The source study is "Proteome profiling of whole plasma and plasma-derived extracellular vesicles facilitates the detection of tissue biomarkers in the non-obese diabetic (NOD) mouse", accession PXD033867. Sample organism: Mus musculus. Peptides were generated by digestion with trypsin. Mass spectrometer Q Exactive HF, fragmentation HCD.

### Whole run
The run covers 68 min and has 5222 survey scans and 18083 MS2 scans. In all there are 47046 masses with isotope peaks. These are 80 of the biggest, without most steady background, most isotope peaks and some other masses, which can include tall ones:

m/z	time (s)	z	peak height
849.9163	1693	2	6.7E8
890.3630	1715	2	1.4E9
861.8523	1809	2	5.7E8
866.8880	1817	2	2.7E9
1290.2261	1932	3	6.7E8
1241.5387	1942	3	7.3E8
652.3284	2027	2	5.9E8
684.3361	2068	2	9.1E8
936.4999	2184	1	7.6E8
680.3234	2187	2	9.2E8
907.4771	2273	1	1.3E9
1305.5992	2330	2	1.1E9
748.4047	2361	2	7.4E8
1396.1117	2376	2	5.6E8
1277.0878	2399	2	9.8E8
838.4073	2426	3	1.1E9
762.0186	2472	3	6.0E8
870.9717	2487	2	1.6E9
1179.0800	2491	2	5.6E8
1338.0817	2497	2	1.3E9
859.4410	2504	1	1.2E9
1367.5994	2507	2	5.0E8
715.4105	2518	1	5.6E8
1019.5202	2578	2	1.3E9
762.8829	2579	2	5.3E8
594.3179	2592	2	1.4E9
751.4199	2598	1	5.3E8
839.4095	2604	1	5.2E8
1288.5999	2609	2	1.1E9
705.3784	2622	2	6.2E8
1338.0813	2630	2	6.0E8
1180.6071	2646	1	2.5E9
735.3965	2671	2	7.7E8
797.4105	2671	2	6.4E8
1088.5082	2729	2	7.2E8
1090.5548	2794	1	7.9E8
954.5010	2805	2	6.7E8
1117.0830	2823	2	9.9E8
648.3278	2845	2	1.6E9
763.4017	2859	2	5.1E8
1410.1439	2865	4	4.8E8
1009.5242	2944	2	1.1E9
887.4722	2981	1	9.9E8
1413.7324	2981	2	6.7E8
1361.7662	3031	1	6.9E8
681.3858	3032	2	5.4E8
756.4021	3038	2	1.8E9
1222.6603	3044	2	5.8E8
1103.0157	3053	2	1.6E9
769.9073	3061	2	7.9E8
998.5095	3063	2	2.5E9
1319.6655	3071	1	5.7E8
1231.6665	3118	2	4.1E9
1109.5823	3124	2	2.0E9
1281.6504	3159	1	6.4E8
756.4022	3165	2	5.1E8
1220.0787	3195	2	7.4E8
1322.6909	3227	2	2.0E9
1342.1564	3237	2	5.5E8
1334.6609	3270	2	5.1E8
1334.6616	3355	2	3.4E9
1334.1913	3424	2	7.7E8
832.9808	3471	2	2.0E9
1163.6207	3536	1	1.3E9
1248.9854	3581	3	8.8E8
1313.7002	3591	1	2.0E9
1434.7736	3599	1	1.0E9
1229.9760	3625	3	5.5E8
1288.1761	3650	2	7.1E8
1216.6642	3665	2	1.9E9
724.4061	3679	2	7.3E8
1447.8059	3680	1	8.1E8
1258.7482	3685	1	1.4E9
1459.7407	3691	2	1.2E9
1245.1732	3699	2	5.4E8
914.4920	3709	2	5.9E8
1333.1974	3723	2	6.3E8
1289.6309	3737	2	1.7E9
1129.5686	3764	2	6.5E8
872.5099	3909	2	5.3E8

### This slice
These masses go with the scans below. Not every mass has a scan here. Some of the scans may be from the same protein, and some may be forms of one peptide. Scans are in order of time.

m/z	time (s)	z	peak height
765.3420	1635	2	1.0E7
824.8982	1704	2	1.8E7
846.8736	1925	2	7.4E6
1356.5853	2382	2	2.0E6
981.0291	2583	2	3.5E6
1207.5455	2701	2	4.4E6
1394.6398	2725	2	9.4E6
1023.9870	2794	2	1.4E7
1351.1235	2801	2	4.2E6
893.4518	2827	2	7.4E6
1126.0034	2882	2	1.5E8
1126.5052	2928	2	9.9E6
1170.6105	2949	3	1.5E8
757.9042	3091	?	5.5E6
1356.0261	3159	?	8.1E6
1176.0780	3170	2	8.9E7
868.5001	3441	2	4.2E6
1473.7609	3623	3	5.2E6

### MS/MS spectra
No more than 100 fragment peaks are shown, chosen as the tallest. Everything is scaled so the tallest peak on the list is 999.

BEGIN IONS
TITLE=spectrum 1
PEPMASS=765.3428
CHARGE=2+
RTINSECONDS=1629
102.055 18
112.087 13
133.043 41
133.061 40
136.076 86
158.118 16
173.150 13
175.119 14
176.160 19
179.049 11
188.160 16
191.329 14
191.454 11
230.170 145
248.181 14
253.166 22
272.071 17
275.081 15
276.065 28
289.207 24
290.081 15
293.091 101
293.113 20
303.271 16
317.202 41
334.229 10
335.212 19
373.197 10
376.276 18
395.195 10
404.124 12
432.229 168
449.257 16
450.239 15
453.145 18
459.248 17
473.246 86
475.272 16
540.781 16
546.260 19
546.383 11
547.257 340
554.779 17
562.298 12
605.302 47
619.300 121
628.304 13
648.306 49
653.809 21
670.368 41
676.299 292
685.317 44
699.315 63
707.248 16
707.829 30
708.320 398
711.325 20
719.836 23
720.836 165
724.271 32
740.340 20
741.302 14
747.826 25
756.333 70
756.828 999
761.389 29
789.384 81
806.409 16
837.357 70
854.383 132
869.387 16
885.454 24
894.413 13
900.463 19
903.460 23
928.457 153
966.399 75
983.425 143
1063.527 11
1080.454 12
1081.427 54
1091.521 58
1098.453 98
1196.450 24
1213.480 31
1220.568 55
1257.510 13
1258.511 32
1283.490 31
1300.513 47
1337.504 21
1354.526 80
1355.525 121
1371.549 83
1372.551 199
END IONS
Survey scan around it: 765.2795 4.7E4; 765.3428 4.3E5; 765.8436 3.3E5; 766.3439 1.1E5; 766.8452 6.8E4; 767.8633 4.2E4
Leading candidate: (tmt)-SDDEIRYEC(cam)N (very strong)
Fragment ions:
p-NH3++	756.828
b3	547.257
b4	676.299
b2	432.229
b6-NH3	928.457
cleaved tag	230.170
y7	983.425
y6	854.383
b8++	619.300
y2	293.091
y8	1098.453
Imm-Y	136.076
b6++	473.246
b5	789.384
y7-NH3	966.399
p-H2O++	756.333
y6-NH3	837.357
b9++	699.315
b7-NH3	1091.521
b8-NH3	1220.568
y8-NH3	1081.427
a4	648.306
Imm-C(cam)	133.043
b1	317.202
y1	133.061
y5-NH3	724.271
y9	1213.480
a5	761.389
y2-NH3	276.065
y9-NH3	1196.450
a1	289.207
int(YE)	293.113
b7-NH3++	546.260
Imm-E	102.055
int(YEC(cam))	453.145
b7++	554.779
int(EC(cam)-H2O)	272.071
int(EC(cam))	290.081
y2-H2O	275.081
y5	741.302
Imm-R-NH3	112.087
int(EIRY)	562.298
y3-H2O	404.124

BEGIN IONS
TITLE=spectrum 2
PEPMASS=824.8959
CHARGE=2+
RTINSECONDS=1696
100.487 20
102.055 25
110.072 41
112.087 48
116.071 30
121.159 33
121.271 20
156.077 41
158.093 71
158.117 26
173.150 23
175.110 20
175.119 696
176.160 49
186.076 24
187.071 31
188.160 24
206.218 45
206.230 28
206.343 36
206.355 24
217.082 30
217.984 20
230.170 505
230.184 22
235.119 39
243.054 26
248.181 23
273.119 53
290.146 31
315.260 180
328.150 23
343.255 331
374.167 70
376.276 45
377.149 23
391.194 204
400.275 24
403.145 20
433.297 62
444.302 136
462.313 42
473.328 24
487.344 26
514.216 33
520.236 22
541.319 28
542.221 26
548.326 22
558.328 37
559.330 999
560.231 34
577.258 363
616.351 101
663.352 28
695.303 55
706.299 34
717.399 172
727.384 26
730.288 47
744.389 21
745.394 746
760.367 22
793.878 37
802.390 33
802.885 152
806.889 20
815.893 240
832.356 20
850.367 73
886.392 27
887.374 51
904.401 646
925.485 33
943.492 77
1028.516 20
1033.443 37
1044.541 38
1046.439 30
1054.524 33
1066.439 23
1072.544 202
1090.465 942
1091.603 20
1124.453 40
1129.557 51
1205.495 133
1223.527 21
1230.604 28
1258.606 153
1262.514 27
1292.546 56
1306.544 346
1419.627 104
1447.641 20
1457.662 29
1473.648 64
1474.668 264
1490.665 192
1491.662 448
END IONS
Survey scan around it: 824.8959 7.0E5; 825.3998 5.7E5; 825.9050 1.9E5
Leading candidate: (tmt)-LTDGEPTEGETDR (very strong)
Fragment ions:
b3	559.330
y10	1090.465
b5	745.394
y1	175.119
y8	904.401
cleaved tag	230.170
y5	577.258
y12	1306.544
b1	343.255
b12	1474.668
p-H2O++	815.893
y3	391.194
b8	1072.544
a1	315.260
a5	717.399
b10	1258.606
b2	444.302
y11	1205.495
b4	616.351
b7	943.492
y1-NH3	158.093
y3-NH3	374.167
y2-NH3	273.119
y8-NH3	887.374
b9	1129.557
Imm-R-NH3	112.087
a8	1044.541
y9	1033.443
y5-NH3	560.231
y6	706.299
b8-H2O	1054.524
b7-H2O	925.485
int(PTEGE)	514.216
y2	290.146
int(GE)	187.071
int(TD)	217.082
b3-H2O	541.319
a10	1230.604
y8-H2O	886.392
b5-H2O	727.384
Imm-E	102.055
int(EPT)	328.150
y4	520.236
int(TDGE)	403.145

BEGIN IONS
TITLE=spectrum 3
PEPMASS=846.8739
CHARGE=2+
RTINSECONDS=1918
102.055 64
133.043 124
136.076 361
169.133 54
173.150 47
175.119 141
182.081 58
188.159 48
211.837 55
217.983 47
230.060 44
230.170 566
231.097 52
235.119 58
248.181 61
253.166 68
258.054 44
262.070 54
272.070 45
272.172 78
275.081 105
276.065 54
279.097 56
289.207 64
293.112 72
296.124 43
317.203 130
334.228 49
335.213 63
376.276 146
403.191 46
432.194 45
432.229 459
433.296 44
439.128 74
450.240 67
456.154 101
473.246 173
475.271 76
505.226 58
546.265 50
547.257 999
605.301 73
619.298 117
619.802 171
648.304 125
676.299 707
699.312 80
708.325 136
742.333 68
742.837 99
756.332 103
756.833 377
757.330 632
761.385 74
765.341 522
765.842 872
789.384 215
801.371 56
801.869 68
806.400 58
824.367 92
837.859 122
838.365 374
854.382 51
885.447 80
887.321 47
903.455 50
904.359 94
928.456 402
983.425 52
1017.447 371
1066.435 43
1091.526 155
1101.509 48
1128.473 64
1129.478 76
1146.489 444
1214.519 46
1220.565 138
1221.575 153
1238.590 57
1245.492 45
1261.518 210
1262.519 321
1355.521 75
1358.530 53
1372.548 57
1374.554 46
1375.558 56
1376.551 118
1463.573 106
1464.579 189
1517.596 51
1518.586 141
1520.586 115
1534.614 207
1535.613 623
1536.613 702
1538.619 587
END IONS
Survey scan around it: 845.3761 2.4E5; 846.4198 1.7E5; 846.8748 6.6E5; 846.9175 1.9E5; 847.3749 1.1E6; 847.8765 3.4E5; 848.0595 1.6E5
Relative to scan 1, this peptide measures about 163.06 Da heavier. Recurring here: scan 1's b1, b2, b3, b4, b5, b6++, b8++ and b9++. Shifted by that mass: scan 1's y1 to 296.124 (y2 here), y2 to 456.154 (y3 here), y5 to 904.359 (y6 here), y6 to 1017.447 (y7 here), y7 to 1146.489 (y8 here).
Leading candidate: (tmt)-SDDEIRYEC(cam)NY (very strong)
Fragment ions:
b3	547.257
b4	676.299
cleaved tag	230.170
b2	432.229
y8	1146.489
b6-NH3	928.456
p-NH3++	838.365
y7	1017.447
Imm-Y	136.076
y9 isotope	1262.519
b5	789.384
y9	1261.518
b6++	473.246
b8++ isotope	619.802
b7-NH3	1091.526
b8-NH3 isotope	1221.575
b8-NH3	1220.565
b1	317.203
a4	648.304
Imm-C(cam)	133.043
p-H2O++	837.859
y10	1376.551
b8++	619.298
b10++	756.332
y3	456.154
y6	904.359
b9++	699.312
y8-H2O isotope	1129.478
a5	761.385
y3-NH3	439.128
Imm-E	102.055
a1	289.207
y8-H2O	1128.473
y1	182.081
y2-NH3	279.097
y10-H2O	1358.530
b7-NH3++	546.265
y2	296.124

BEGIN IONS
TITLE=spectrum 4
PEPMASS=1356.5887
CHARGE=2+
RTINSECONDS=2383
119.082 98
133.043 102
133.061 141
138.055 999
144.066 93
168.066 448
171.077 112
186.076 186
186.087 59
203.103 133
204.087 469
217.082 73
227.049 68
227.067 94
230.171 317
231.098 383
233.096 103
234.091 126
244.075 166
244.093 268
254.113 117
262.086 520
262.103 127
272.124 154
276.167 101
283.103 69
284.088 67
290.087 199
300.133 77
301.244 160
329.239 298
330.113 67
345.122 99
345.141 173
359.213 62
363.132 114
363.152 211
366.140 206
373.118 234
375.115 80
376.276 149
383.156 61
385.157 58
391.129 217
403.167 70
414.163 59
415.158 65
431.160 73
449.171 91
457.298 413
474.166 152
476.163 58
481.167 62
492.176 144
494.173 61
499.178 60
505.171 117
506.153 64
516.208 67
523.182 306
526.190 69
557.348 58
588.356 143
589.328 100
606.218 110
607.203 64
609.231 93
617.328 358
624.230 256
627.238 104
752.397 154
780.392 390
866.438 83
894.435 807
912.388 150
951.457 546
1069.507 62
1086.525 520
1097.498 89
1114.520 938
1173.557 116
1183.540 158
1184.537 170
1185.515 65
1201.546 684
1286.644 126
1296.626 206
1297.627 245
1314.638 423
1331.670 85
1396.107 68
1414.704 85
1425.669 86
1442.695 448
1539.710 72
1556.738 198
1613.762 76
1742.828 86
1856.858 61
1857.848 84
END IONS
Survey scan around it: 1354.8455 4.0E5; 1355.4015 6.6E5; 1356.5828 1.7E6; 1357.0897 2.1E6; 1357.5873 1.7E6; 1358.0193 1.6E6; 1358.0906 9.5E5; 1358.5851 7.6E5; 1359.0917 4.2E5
Leading candidate: (tmt)-VQC(cam)YNGYSLQNGQDTMTC(cam)TEN (very strong)
Fragment ions:
b7	1114.520
b5	894.435
b8	1201.546
b6	951.457
a7	1086.525
int(TC(cam))	262.086
b10	1442.695
b9	1314.638
b2	457.298
b4	780.392
int(TE)	231.098
b3	617.328
cleaved tag	230.171
y4	523.182
b1	329.239
y2-H2O	244.093
y5	624.230
b9-H2O isotope	1297.627
int(C(cam)TE-H2O)	373.118
int(C(cam)TE)	391.129
y3	363.152
b9-H2O	1296.626
b11	1556.738
y3-H2O	345.141
b8-NH3	1184.537
int(TC(cam)-H2O)	244.075
a1	301.244
b8-H2O	1183.540
a4	752.397
int(TC(cam)TE)	492.176
y1	133.061
int(TE-CO)	203.103
y2	262.103
a9	1286.644
int(TC(cam)-CO)	234.091
y4-H2O	505.171
a8	1173.557
int(TC(cam)T)	363.132
y5-H2O	606.218
int(TM)	233.096
Imm-C(cam)	133.043
a3	589.328
int(TC(cam)T-H2O)	345.122
int(DTMT)	449.171
b7-NH3	1097.498
b10-NH3	1425.669
a10	1414.704
b14 isotope	1857.848
a5	866.438
int(QNG)	300.133
b12	1613.762
int(DT)	217.082
b11-NH3	1539.710
int(NGQD)	415.158
y5-NH3	607.203
y4-NH3	506.153
b14	1856.858
int(TMTC(cam))	494.173
int(GQ)	186.087

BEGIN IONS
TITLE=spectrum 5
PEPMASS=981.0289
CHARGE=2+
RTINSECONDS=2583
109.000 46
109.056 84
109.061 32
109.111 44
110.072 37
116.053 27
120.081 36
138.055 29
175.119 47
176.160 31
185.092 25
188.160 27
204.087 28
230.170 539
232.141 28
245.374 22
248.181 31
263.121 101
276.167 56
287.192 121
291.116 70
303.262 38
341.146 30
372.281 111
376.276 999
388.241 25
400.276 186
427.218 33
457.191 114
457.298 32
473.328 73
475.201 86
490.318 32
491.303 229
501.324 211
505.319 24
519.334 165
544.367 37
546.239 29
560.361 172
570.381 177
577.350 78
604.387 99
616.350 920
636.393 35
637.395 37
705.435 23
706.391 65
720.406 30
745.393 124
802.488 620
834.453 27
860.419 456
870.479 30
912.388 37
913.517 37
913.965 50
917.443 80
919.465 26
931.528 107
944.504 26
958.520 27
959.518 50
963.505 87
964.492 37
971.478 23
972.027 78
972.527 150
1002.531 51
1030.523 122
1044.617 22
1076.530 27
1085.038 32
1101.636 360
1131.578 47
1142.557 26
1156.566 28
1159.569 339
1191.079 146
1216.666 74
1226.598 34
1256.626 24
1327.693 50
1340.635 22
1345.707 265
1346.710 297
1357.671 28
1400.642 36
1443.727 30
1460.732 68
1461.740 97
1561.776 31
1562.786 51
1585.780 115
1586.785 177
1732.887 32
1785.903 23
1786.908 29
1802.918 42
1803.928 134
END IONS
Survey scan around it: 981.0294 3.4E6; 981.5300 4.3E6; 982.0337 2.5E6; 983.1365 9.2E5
Leading candidate: (tmt)-GLTDEDGLEPTIDK(tmt) (very strong)
Fragment ions:
y1	376.276
b4	616.350
y5	802.488
cleaved tag	230.170
b6	860.419
y8	1101.636
b9	1159.569
y10 isotope	1346.710
y10	1345.707
y2	491.303
b3	501.324
b2	400.276
b13 isotope	1586.785
p-H2O++ isotope	972.527
b5	745.393
b8	1030.523
b1	287.192
b13	1585.780
a2	372.281
y6	931.528
y3	604.387
y11 isotope	1461.740
b7	917.443
p-H2O++	972.027
y9	1216.666
a3	473.328
y11	1460.732
y12 isotope	1562.786
a8	1002.531
y10-H2O	1327.693
a9	1131.578
y6-H2O	913.517
int(PTID)	427.218
y12	1561.776
b11	1357.671
b10	1256.626
y4	705.435
y7	1044.617

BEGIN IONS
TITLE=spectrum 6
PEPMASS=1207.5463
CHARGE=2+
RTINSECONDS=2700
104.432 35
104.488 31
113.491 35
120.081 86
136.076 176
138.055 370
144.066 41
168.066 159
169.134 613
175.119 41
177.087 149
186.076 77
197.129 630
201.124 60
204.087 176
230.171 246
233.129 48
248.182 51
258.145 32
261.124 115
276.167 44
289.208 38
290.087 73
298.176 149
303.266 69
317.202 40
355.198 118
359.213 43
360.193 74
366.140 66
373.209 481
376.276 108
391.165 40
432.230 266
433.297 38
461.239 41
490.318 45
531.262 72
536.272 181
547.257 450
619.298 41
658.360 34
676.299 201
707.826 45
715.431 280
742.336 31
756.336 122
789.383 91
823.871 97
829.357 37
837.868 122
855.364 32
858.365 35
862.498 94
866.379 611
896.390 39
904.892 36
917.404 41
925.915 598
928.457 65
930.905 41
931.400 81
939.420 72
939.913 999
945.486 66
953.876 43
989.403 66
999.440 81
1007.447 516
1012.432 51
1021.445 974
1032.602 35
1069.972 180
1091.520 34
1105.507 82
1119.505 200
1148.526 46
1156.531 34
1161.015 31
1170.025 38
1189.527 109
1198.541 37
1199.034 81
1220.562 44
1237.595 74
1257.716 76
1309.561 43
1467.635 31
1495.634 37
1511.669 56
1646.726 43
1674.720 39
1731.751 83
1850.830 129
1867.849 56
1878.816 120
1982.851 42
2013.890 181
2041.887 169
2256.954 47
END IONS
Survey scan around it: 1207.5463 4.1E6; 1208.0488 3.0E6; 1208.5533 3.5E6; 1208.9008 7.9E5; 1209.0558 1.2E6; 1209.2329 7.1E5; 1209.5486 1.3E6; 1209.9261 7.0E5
Compared with scan 3, this peptide measures about 721.34 Da heavier. The peaks in common include scan 3's b1, b2, b3, b4, b5 and b10++. Moved by the same mass: that scan's y8 to 1867.849 (y15 here), y9 to 1982.851 (y16 here).
Leading candidate: (tmt)-SDDEIRYEC(cam)NYGFYPVTG (very strong)
Fragment ions:
b13++	939.913
b14++	1021.445
int(PV)	197.129
int(PV-CO)	169.134
b12++	866.379
y15-NH3++	925.915
y4	373.209
b3	547.257
b2	432.230
cleaved tag	230.171
b4	676.299
b16++	1119.505
y5	536.272
a14	2013.890
b15++	1069.972
Imm-Y	136.076
b14	2041.887
y2	177.087
int(PVT)	298.176
a13	1850.830
b11++	837.868
b10++	756.336
b13	1878.816
y4-H2O	355.198
int(YP)	261.124
b5	789.383
Imm-F	120.081
b12	1731.751
b13-NH3++	931.400
p-NH3++	1199.034
int(YPV)	360.193
b8	1237.595
b6	945.486
b6-NH3	928.457
int(VT)	201.124
y15	1867.849
b10	1511.669
b14-H2O++	1012.432
int(YP-CO)	233.129
b8-NH3	1220.562
a11	1646.726
y16	1982.851
b13-H2O++	930.905
int(YPVT)	461.239
b1	317.202
b11	1674.720
b17++	1170.025
a1	289.208
p-H2O++	1198.541
b11-NH3++	829.357
b7-NH3	1091.520
y3-H2O	258.145
b17-H2O++	1161.015

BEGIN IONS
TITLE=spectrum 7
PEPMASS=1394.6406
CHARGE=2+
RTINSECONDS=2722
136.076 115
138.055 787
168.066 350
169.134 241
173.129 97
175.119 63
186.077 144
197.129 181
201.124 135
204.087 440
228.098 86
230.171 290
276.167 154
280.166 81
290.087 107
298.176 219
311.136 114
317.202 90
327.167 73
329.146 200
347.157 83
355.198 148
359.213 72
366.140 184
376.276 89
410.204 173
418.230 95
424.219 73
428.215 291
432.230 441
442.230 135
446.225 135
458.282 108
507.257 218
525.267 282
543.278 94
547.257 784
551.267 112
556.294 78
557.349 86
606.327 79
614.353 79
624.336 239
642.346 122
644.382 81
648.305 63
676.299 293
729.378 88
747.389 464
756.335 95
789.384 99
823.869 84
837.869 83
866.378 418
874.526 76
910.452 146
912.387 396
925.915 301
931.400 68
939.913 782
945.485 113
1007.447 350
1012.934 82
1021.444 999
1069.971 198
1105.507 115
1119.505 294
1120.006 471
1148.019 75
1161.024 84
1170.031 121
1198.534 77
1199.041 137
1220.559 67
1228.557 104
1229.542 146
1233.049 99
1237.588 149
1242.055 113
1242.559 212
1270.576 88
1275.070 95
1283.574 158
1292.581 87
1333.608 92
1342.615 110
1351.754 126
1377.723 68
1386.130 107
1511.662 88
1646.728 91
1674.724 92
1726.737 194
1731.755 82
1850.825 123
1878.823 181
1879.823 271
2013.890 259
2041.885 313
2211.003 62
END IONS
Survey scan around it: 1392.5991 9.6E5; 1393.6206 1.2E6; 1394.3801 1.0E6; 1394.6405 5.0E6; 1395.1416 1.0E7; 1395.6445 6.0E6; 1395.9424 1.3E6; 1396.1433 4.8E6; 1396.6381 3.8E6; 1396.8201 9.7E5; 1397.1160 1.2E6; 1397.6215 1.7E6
Against scan 6, this peptide measures about 374.19 Da heavier. The peaks in common include that scan's b12++, b13, b13++, b14, b14++, b15++, b16++ and b17++. Moved by the same mass: that scan's y2 to 551.267 (y6 here), y4 to 747.389 (y8 here), y5 to 910.452 (y9 here).
Leading candidate: (tmt)-SDDEIRYEC(cam)NYGFYPVTGSTVS (very strong)
Fragment ions:
b14++	1021.444
b3	547.257
b13++	939.913
b16++ isotope	1120.006
y8	747.389
b2	432.230
b12++	866.378
b14	2041.885
b16++	1119.505
b4	676.299
cleaved tag	230.171
b13 isotope	1879.823
a14	2013.890
int(PV-CO)	169.134
int(PVT)	298.176
int(FYPV)	507.257
b19++ isotope	1242.559
b15++	1069.971
int(PV)	197.129
b13	1878.823
b20-H2O++	1283.574
b8	1237.588
int(PVTG)	355.198
y9	910.452
b18++ isotope	1199.041
int(PVTGS)	442.230
int(VT)	201.124
a13	1850.825
b17++	1170.031
Imm-Y	136.076
b6	945.485
b19++	1242.055
y6	551.267
p-NH3++	1386.130
b19-H2O++	1233.049
b5	789.384
int(VT-CO)	173.129
int(PVTGST)	543.278
b21-NH3++	1333.608
b11	1674.724
a11	1646.728
b1	317.202
y8-H2O	729.378
b10	1511.662
b20++	1292.581
b17-H2O++	1161.024
int(TGST)	347.157
b11++	837.869
b14-NH3++	1012.934
b12	1731.755
int(PVT-H2O)	280.166
b18++	1198.534
b13-NH3++	931.400
b8-NH3	1220.559
a4	648.305

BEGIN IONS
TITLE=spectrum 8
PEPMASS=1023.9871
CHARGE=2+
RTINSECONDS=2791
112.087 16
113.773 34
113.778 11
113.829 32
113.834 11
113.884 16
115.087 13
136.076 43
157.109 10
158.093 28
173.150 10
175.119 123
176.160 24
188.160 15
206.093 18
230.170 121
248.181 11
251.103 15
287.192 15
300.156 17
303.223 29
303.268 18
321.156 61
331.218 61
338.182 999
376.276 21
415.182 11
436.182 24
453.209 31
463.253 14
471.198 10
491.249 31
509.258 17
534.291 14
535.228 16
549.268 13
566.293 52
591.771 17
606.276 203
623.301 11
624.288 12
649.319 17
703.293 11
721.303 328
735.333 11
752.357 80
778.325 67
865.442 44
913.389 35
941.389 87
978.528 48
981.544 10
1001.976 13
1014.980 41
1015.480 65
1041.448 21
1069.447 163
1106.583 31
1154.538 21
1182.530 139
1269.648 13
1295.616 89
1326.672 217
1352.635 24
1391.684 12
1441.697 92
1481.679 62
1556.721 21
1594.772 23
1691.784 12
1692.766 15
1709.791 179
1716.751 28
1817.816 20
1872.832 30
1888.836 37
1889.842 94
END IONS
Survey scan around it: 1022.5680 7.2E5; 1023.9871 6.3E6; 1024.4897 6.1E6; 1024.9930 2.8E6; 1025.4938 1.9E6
Leading candidate: (tmt)-TC(cam)DDGYQLLGEIDYR (very strong)
Fragment ions:
y2	338.182
b4	721.303
y11	1326.672
b3	606.276
b13	1709.791
b7	1069.447
b8	1182.530
y1	175.119
cleaved tag	230.170
y12	1441.697
b9	1295.616
b6	941.389
y6	752.357
b5	778.325
p-NH3++	1015.480
b11	1481.679
b1	331.218
y2-NH3	321.156
y4	566.293
y8	978.528
y7	865.442
Imm-Y	136.076
p-H2O++	1014.980
a6	913.389
y9	1106.583
y3	453.209
b2	491.249
a1	303.223
y14	1716.751
y1-NH3	158.093
y3-NH3	436.182
b10	1352.635
b12	1594.772
y13	1556.721
a7	1041.448
a8	1154.538
int(LGE)	300.156
Imm-R-NH3	112.087
b13-NH3	1692.766
a2	463.253
y10	1269.648
y4-NH3	549.268
b13-H2O	1691.784
y6-NH3	735.333
b4-H2O	703.293
int(GEID)	415.182
y1-H2O	157.109

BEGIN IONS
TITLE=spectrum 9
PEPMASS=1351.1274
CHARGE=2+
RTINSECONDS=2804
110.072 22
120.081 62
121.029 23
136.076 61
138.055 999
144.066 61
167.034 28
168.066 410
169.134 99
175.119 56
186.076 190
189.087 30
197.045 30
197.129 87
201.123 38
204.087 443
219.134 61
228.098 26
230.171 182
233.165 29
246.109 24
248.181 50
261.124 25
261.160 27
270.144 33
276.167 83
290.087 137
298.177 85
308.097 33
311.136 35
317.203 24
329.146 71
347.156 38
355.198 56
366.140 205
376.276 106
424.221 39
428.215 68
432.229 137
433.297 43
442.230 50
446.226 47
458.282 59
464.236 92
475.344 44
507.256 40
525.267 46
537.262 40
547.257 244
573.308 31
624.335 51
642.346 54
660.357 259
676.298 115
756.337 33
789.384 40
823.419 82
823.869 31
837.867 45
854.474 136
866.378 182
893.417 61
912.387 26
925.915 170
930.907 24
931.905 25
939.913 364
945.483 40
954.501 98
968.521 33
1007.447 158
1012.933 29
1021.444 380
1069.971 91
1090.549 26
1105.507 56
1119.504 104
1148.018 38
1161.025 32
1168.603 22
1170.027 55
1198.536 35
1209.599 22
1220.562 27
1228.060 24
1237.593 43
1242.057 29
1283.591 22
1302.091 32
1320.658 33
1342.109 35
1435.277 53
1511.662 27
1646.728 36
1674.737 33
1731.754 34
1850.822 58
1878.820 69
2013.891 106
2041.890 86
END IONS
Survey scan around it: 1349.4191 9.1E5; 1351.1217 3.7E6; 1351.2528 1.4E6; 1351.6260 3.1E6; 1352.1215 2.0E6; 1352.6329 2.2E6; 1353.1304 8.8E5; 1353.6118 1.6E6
Compared with scan 7, the neutral mass is about 87.03 Da lighter. Recurring here: scan 7's b13++, b14, b14++, b15++, b16++, b17++, b18++ and b19++. Moved by the same mass: scan 7's y6 to 464.236 (y5 here), y8 to 660.357 (y7 here), y9 to 823.419 (y8 here).
Leading candidate: (tmt)-SDDEIRYEC(cam)NYGFYPVTGSTV (very strong)
Fragment ions:
b14++	1021.444
b13++	939.913
y7	660.357
b3	547.257
b12++	866.378
cleaved tag	230.171
b2	432.229
b4	676.298
a14	2013.891
b16++	1119.504
y5	464.236
b15++	1069.971
b14	2041.890
int(PVT)	298.177
y8	823.419
b13	1878.820
Imm-F	120.081
Imm-Y	136.076
y2	219.134
a13	1850.822
int(PVTG)	355.198
b17++	1170.027
y7-H2O	642.346
int(PVTGS)	442.230
y5-H2O	446.226
b11++	837.867
b8	1237.593
b5	789.384
b6	945.483
int(TGST)	347.156
y2-H2O	201.123
a11	1646.728
p-H2O++	1342.109
b18++	1198.536
b12	1731.754
b10++	756.337
b11	1674.737
b17-H2O++	1161.025
b19++	1242.057
b14-NH3++	1012.933
b10	1511.662
b8-NH3	1220.562
int(TGS-H2O)	228.098
b1	317.203
b13-H2O++	930.907
int(TGS)	246.109
a8	1209.599

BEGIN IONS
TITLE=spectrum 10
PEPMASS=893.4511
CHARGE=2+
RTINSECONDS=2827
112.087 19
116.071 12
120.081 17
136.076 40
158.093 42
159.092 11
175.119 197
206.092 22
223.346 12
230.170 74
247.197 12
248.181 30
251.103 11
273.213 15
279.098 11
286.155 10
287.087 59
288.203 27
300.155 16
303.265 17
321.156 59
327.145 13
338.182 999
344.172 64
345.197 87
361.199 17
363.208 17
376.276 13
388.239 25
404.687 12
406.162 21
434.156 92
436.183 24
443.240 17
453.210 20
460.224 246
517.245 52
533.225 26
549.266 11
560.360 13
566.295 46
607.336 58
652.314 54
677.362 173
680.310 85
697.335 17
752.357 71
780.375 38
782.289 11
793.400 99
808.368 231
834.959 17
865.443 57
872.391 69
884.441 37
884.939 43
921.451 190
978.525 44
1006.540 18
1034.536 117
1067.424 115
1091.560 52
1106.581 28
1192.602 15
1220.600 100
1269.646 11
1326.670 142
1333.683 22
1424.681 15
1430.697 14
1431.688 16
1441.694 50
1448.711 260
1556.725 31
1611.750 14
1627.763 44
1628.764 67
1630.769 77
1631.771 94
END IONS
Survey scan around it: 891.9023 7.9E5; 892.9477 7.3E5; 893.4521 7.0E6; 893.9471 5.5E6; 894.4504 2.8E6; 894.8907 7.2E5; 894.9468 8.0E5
Against scan 8, this peptide measures about 261.07 Da lighter. Recurring here: scan 8's y4, y6, y7, y8, y9, y10, y11 and y12. Shifted by that mass: that scan's b3 to 345.197 (b1 here), b4 to 460.224 (b2 here), b5 to 517.245 (b3 here), b6 to 680.310 (b4 here), b7 to 808.368 (b5 here).
Leading candidate: (tmt)-DDGYQLLGEIDYR (very strong)
Fragment ions:
y2	338.182
b11	1448.711
b2	460.224
b5	808.368
y1	175.119
b6	921.451
y11	1326.670
b7	1034.536
b9	1220.600
b1	345.197
b4	680.310
cleaved tag	230.170
y6	752.357
y2-NH3	321.156
y7	865.443
a4	652.314
b8	1091.560
b3	517.245
y12	1441.694
y4	566.295
y8	978.525
p-NH3++	884.939
y1-NH3	158.093
Imm-Y	136.076
a5	780.375
p-H2O++	884.441
y9	1106.581
y3-NH3	436.183
b10	1333.683
y3	453.210
Imm-R-NH3	112.087
a7	1006.540
b11-NH3	1431.688
int(LGE)	300.155
y12-NH3	1424.681
a9	1192.602
b11-H2O	1430.697
y4-NH3	549.266
y10	1269.646
int(DY-CO)	251.103
int(DY)	279.098

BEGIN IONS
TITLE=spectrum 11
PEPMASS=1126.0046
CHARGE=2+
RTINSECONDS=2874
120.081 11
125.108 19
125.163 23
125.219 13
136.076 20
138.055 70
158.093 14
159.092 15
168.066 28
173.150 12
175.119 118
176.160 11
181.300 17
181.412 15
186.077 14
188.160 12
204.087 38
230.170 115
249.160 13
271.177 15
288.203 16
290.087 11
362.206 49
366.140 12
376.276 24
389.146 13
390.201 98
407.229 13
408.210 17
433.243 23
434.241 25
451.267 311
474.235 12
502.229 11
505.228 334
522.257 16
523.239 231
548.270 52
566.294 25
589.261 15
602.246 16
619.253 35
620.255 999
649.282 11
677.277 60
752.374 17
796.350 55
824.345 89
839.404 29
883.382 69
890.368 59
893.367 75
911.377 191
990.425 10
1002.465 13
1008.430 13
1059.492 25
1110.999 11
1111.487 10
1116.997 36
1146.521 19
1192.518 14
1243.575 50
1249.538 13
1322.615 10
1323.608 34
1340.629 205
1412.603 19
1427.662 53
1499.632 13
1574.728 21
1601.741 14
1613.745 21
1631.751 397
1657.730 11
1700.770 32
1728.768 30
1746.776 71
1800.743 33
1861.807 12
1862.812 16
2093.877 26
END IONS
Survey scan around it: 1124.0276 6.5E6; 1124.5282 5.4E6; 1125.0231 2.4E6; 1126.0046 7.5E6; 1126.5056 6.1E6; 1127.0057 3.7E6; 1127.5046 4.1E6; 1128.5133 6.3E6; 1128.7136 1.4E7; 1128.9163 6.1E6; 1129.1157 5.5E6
Leading candidate: (tmt)-C(cam)DN(deam)GFSPPSGYSWDYLR (very strong)
Fragment ions:
b3	620.255
y14	1631.751
b2	505.228
y3	451.267
y11	1340.629
b6	911.377
y1	175.119
cleaved tag	230.170
b1	390.201
b5	824.345
b6-H2O	893.367
y15	1746.776
a6	883.382
b4	677.277
a5	796.350
y12	1427.662
y10	1243.575
a1	362.206
p-H2O++	1116.997
y11-NH3	1323.608
b14	1800.743
y15-H2O	1728.768
y6	839.404
y4	566.294
y8	1059.492
y3-NH3	434.241
y14-H2O	1613.745
y13	1574.728
Imm-Y	136.076
y9	1146.521
b11	1412.603
y5	752.374
y16 isotope	1862.812
b3-H2O	602.246
y2	288.203
Imm-W	159.092
int(PPSGYS)	589.261
y2-NH3	271.177
y1-NH3	158.093
b9	1192.518
b7	1008.430
b12	1499.632
y7	1002.465
int(SWD)	389.146
b10	1249.538
y16	1861.807
int(PPSGY)	502.229
Imm-F	120.081
a4	649.282
b7-H2O	990.425
y11-H2O	1322.615

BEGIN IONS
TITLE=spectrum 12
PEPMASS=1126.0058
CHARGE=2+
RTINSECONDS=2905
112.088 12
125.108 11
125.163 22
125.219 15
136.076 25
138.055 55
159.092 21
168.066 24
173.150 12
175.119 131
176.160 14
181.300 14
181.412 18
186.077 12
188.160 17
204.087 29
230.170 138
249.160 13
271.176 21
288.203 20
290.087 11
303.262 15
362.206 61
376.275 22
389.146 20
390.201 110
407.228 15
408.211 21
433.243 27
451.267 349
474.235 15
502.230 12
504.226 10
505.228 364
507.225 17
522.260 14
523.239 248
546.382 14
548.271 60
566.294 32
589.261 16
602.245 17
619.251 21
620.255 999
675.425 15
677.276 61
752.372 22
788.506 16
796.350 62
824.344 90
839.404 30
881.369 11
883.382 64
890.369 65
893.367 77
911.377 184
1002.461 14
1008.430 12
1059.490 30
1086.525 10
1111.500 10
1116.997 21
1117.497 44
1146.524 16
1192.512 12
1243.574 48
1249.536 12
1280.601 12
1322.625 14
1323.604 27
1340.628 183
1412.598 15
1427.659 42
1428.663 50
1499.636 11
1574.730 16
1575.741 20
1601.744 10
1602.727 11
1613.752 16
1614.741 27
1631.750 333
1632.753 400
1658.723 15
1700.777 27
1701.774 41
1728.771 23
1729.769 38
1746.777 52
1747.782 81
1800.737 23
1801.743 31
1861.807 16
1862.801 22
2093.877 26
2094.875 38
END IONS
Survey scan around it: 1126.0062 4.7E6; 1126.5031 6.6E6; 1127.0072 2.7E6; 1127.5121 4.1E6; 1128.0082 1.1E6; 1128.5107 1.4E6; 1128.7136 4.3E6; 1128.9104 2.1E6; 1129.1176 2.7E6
The same precursor as scan 11. Shared peaks include scan 11's y9, y10, y11, y12, y13, y14, y15 and y16.
Leading candidate: (tmt)-C(cam)DN(deam)GFSPPSGYSWDYLR (very strong)
Fragment ions:
b3	620.255
y14 isotope	1632.753
b2	505.228
y3	451.267
y14	1631.750
b6	911.377
y11	1340.628
cleaved tag	230.170
y1	175.119
b1	390.201
b5	824.344
y15 isotope	1747.782
b6-H2O	893.367
a6	883.382
a5	796.350
a1	362.206
b4	677.276
y15	1746.777
y12 isotope	1428.663
y10	1243.574
p-NH3++	1117.497
y12	1427.659
y15-H2O isotope	1729.769
y4	566.294
b14 isotope	1801.743
y6	839.404
y8	1059.490
y11-NH3	1323.604
Imm-Y	136.076
y15-H2O	1728.771
b14	1800.737
y16 isotope	1862.801
y5	752.372
Imm-W	159.092
y2-NH3	271.176
p-H2O++	1116.997
y13 isotope	1575.741
y2	288.203
int(SWD)	389.146
b3-H2O	602.245
y13	1574.730
int(PPSGYS)	589.261
y14-H2O	1613.752
y9	1146.524
y16	1861.807
b11	1412.598
y7	1002.461
y11-H2O	1322.625
Imm-R-NH3	112.088
b7	1008.430
b9	1192.512
int(PPSGY)	502.230
b10	1249.536
b12	1499.636

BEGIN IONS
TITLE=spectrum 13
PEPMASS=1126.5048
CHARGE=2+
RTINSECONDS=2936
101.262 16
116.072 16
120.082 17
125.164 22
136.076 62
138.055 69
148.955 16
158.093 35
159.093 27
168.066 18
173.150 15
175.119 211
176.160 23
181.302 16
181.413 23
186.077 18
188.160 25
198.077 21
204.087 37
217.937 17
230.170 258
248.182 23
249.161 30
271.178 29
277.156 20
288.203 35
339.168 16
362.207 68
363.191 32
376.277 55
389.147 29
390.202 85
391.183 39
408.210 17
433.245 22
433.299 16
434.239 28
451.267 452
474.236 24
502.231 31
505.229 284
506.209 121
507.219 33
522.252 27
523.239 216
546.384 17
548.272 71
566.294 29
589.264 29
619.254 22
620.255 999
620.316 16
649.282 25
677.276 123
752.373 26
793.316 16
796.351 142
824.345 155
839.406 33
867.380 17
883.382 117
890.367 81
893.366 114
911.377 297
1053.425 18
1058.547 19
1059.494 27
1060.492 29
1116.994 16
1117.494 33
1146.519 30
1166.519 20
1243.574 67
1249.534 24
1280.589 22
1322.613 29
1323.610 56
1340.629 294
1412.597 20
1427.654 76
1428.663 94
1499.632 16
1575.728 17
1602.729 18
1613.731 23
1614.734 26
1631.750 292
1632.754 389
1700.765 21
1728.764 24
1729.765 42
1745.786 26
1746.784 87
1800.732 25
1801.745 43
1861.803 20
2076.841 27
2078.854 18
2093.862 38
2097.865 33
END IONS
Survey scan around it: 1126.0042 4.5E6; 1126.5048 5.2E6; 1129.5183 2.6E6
Leading candidate: (tmt)-C(cam)DN(deam)GFSPPSGYSWDYLR at M+1 (strong)
Fragment ions:
b3	620.255
y3	451.267
y14 isotope	1632.754
b6	911.377
y11	1340.629
y14	1631.750
b2	505.229
cleaved tag	230.170
y1	175.119
b5	824.345
a5	796.351
b4	677.276
a6	883.382
b6-H2O	893.366
y12 isotope	1428.663
y15	1746.784
b1	390.202
y12	1427.654
a1	362.207
y10	1243.574
Imm-Y	136.076
y11-NH3	1323.610
b14 isotope	1801.745
y15-NH3	1729.765
y2	288.203
y1-NH3	158.093
y6	839.406
p-NH3++	1117.494
int(PPSGY)	502.231
y9	1146.519
int(YL-CO)	249.161
y4	566.294
y2-NH3	271.178
y11-H2O	1322.613
y8 isotope	1060.492
int(PPSGYS)	589.264
int(SWD)	389.147
y3-NH3	434.239
Imm-W	159.093
y8	1059.494
y14-NH3	1614.734
y5	752.373
a4	649.282
b14	1800.732
y15-H2O	1728.764
b10	1249.534
y14-H2O	1613.731
b11	1412.597
int(YL)	277.156
y16	1861.803
Imm-F	120.082
b12	1499.632
p-H2O++	1116.994
int(PPSG)	339.168

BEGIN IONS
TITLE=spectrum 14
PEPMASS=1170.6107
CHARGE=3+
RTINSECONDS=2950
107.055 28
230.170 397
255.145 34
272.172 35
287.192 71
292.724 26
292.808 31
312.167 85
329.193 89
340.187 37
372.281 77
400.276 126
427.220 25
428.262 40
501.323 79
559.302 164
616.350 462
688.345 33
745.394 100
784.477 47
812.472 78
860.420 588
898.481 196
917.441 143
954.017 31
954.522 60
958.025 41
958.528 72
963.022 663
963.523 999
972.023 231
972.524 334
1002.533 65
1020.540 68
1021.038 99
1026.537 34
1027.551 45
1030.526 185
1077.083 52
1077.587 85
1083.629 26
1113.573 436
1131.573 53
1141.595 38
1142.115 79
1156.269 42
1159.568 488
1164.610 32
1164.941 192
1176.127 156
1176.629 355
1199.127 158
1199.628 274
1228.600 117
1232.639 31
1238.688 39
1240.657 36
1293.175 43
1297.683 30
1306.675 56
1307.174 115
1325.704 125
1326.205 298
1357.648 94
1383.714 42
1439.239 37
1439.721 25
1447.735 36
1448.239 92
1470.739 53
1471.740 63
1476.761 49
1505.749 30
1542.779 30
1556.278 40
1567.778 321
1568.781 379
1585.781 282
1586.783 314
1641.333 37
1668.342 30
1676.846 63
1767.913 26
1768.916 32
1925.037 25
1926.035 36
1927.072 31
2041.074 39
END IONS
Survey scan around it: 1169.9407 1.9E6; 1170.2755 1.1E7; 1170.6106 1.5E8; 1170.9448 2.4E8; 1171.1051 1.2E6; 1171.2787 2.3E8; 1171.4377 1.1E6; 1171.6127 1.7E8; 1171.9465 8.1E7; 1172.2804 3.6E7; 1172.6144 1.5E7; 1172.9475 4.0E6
Against scan 5, the neutral mass is about 1548.77 Da heavier. Shared peaks include scan 5's b3, b4, b5, b6, b7, b8, b9 and b13. Moved by the same mass: that scan's y1 to 1925.037 (y15 here).
Leading candidate: (tmt)-GLTDEDGLEPTIDK(tmt)PLEDSQPLEMVGPR (very strong)
Fragment ions:
y15++ isotope	963.523
y15++	963.022
b6	860.420
b9	1159.568
b4	616.350
y10	1113.573
cleaved tag	230.170
y14 isotope	1568.781
y19++ isotope	1176.629
b14++ isotope	972.524
y14	1567.778
b13 isotope	1586.783
y22++ isotope	1326.205
b13	1585.781
b18++ isotope	1199.628
b14++	972.023
y8	898.481
p-NH3+++	1164.941
b8	1030.526
y5	559.302
b18++	1199.127
y19++	1176.127
b7	917.441
b2	400.276
y22++	1325.704
y11	1228.600
b20++ isotope	1307.174
b5	745.394
b15++ isotope	1021.038
y24++ isotope	1448.239
y3	329.193
y3-NH3	312.167
b16++ isotope	1077.587
b3	501.323
a2	372.281
b1	287.192
b15++	1020.540
a8	1002.533
y15-H2O++ isotope	954.522
b20++	1306.675
a9	1131.573
b16++	1077.083
int(PTIDK(tmt))	784.477
y4	428.262
int(LEP)	340.187
y20++	1240.657
y24++	1447.735
y15 isotope	1926.035
y2	272.172
y2-NH3	255.145
y9	1026.537
y6	688.345
p-H2O+++	1164.610
y15-H2O++	954.017
b27++	1668.342
int(PTID)	427.220
y15	1925.037

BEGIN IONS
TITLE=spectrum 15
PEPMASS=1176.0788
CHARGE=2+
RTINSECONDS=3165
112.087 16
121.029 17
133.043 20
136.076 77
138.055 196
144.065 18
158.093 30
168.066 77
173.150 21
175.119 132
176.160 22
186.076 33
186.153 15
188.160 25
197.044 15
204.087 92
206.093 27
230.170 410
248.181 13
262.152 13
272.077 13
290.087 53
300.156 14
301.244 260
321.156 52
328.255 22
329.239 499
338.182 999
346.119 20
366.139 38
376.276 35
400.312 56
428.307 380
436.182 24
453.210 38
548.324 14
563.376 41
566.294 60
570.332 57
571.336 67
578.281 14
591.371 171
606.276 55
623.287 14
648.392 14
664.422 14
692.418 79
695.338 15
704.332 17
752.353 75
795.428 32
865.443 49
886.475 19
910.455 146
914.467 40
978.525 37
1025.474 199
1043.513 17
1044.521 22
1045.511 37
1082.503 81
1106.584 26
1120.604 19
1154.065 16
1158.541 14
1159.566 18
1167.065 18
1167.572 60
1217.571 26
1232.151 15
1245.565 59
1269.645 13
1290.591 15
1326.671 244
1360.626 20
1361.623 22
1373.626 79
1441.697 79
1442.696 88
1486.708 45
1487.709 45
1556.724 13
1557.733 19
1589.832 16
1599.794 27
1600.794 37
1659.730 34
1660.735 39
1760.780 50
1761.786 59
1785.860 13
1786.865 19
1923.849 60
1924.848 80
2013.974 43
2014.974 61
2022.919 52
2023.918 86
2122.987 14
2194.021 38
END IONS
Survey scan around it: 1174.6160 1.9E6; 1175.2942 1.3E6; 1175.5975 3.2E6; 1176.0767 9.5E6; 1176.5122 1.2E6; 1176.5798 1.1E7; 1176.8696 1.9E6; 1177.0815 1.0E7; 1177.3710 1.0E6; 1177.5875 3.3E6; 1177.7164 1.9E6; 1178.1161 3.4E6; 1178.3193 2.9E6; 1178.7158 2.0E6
Relative to scan 8, the neutral mass is about 304.18 Da heavier. The peaks in common include that scan's y6, y7, y8, y9, y10, y11, y12 and y13. Shifted by that mass: scan 8's b2 to 795.428 (b5 here), b3 to 910.455 (b6 here), b4 to 1025.474 (b7 here), b5 to 1082.503 (b8 here), b6 to 1245.565 (b9 here).
Leading candidate: (tmt)-VVYTCDDGYQLLGEIDYR (very strong)
Fragment ions:
y2	338.182
b1	329.239
cleaved tag	230.170
b2	428.307
a1	301.244
y11	1326.671
b7	1025.474
b3	591.371
b6	910.455
y1	175.119
y12 isotope	1442.696
y17 isotope	2023.918
b8	1082.503
y16 isotope	1924.848
y12	1441.697
b4	692.418
b10	1373.626
Imm-Y	136.076
y6	752.353
b16 isotope	2014.974
y4	566.294
p-NH3++	1167.572
y16	1923.849
y15 isotope	1761.786
b9	1245.565
a2	400.312
y17	2022.919
y2-NH3	321.156
y15	1760.780
y7	865.443
b11 isotope	1487.709
b11	1486.708
b16	2013.974
a3	563.376
y14 isotope	1660.735
y3	453.210
b12 isotope	1600.794
y8	978.525
y14	1659.730
b5	795.428
y1-NH3	158.093
b12	1599.794
a9	1217.571
y9	1106.584
y3-NH3	436.182
b14 isotope	1786.865
y13 isotope	1557.733
p-H2O++	1167.065
Imm-R-NH3	112.087
y5	695.338
a4	664.422
int(LGE)	300.156
y13	1556.724
y10	1269.645
b14	1785.860

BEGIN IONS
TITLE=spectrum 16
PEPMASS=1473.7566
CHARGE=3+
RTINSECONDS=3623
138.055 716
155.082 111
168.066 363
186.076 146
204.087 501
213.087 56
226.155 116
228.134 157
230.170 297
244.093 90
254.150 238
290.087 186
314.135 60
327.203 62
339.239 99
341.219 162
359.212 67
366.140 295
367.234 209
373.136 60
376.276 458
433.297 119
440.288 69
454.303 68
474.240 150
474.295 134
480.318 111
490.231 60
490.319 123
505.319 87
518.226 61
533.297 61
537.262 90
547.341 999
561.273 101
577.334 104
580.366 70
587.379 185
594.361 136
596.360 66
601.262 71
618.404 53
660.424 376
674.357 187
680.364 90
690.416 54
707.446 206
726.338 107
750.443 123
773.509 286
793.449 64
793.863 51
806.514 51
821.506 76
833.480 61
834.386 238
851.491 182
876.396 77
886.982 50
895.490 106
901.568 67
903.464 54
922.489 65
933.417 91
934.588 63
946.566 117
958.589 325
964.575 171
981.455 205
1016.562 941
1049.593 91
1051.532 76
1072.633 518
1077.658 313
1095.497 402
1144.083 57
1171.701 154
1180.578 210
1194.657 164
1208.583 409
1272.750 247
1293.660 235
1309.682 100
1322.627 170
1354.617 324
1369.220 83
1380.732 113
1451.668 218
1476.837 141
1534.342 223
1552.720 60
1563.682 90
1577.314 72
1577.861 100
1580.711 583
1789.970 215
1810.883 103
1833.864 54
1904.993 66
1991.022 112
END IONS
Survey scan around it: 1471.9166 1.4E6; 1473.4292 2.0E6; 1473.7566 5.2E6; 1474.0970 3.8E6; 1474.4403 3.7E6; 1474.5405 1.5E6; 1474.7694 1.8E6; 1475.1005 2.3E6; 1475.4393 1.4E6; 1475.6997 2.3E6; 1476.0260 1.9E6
Leading candidate: (tmt)-EDSLC(cam)FNINEEPGVILNLVQDPDTGFTVNGQLIGNK(tmt) at M+1 (weak) or (tmt)-EDSLC(cam)FNINEEPGVILN(deam)LVQDPDTGFTVNGQLIGNK(tmt) (very weak) or (tmt)-EDSLC(cam)FNINEEPGVILNLVQ(deam)DPDTGFTVNGQLIGNK(tmt) (very weak)
Deamidation and a 13C precursor both add about 1 Da.
Fragment ions, assuming the first:
y3	547.341
b11	1580.711
y8	1072.633
y1	376.276
b8	1208.583
b7	1095.497
y4	660.424
y7	958.589
cleaved tag	230.170
y5	773.509
y10	1272.750
int(PGV)	254.150
b5	834.386
b10	1451.668
y15	1789.970
int(PGVI)	367.234
b6	981.455
b4	674.357
b9	1322.627
int(ILN)	341.219
int(NI)	228.134
y9	1171.701
b2	474.240
y12	1476.837
int(PGVILN)	594.361
y2	490.319
int(PG)	155.082
int(PGVIL)	480.318
y15++	895.490
b3	561.273
int(NE)	244.093
b11-NH3	1563.682
int(VILN)	440.288
int(ILNL)	454.303
y6	901.568
b1	359.212
y16	1904.993
int(NLV)	327.203
int(PDTGF)	518.226
int(PDT)	314.135
a11	1552.720
int(NEE)	373.136
int(DP)	213.087
b14	1833.864

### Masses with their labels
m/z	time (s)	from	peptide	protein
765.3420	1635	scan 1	(tmt)-SDDEIRYEC(cam)N	Cfh
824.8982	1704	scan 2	(tmt)-LTDGEPTEGETDR	Itih1
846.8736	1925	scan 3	(tmt)-SDDEIRYEC(cam)NY	Cfh
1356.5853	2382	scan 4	(tmt)-VQC(cam)YNGYSLQNGQDTMTC(cam)TEN	Cfh
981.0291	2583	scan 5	(tmt)-GLTDEDGLEPTIDK(tmt)	Itih1
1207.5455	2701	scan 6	(tmt)-SDDEIRYEC(cam)NYGFYPVTG	Cfh
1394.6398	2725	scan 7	(tmt)-SDDEIRYEC(cam)NYGFYPVTGSTVS	Cfh
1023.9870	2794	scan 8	(tmt)-TC(cam)DDGYQLLGEIDYR	Cfh
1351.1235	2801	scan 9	(tmt)-SDDEIRYEC(cam)NYGFYPVTGSTV	Cfh
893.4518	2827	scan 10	(tmt)-DDGYQLLGEIDYR	Cfh
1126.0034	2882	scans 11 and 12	(tmt)-C(cam)DN(deam)GFSPPSGYSWDYLR	Cfh
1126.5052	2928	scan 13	(tmt)-C(cam)DN(deam)GFSPPSGYSWDYLR at M+1	Cfh
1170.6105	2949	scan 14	(tmt)-GLTDEDGLEPTIDK(tmt)PLEDSQPLEMVGPR	Itih1
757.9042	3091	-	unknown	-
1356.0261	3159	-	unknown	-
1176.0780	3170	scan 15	(tmt)-VVYTCDDGYQLLGEIDYR	Cfh
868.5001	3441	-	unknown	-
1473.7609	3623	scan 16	(tmt)-EDSLC(cam)FNINEEPGVILNLVQDPDTGFTVNGQLIGNK(tmt) at M+1 (uncertain)	Itih1

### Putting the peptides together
- Scans 1, 3, 4, 6, 7, 8, 9, 10, 11, 12, 13 and 15: 10 peptides of Complement factor H (Cfh, P06909). These scans cover residues 110-127, 286-307, 357-373 and 414-434 of its 1234 residues.
- Scans 2, 5, 14 and 16: 4 peptides of Inter-alpha-trypsin inhibitor heavy chain H1 (Itih1, Q61702). These scans cover residues 398-410, 610-637 and 679-714 of its 907 residues.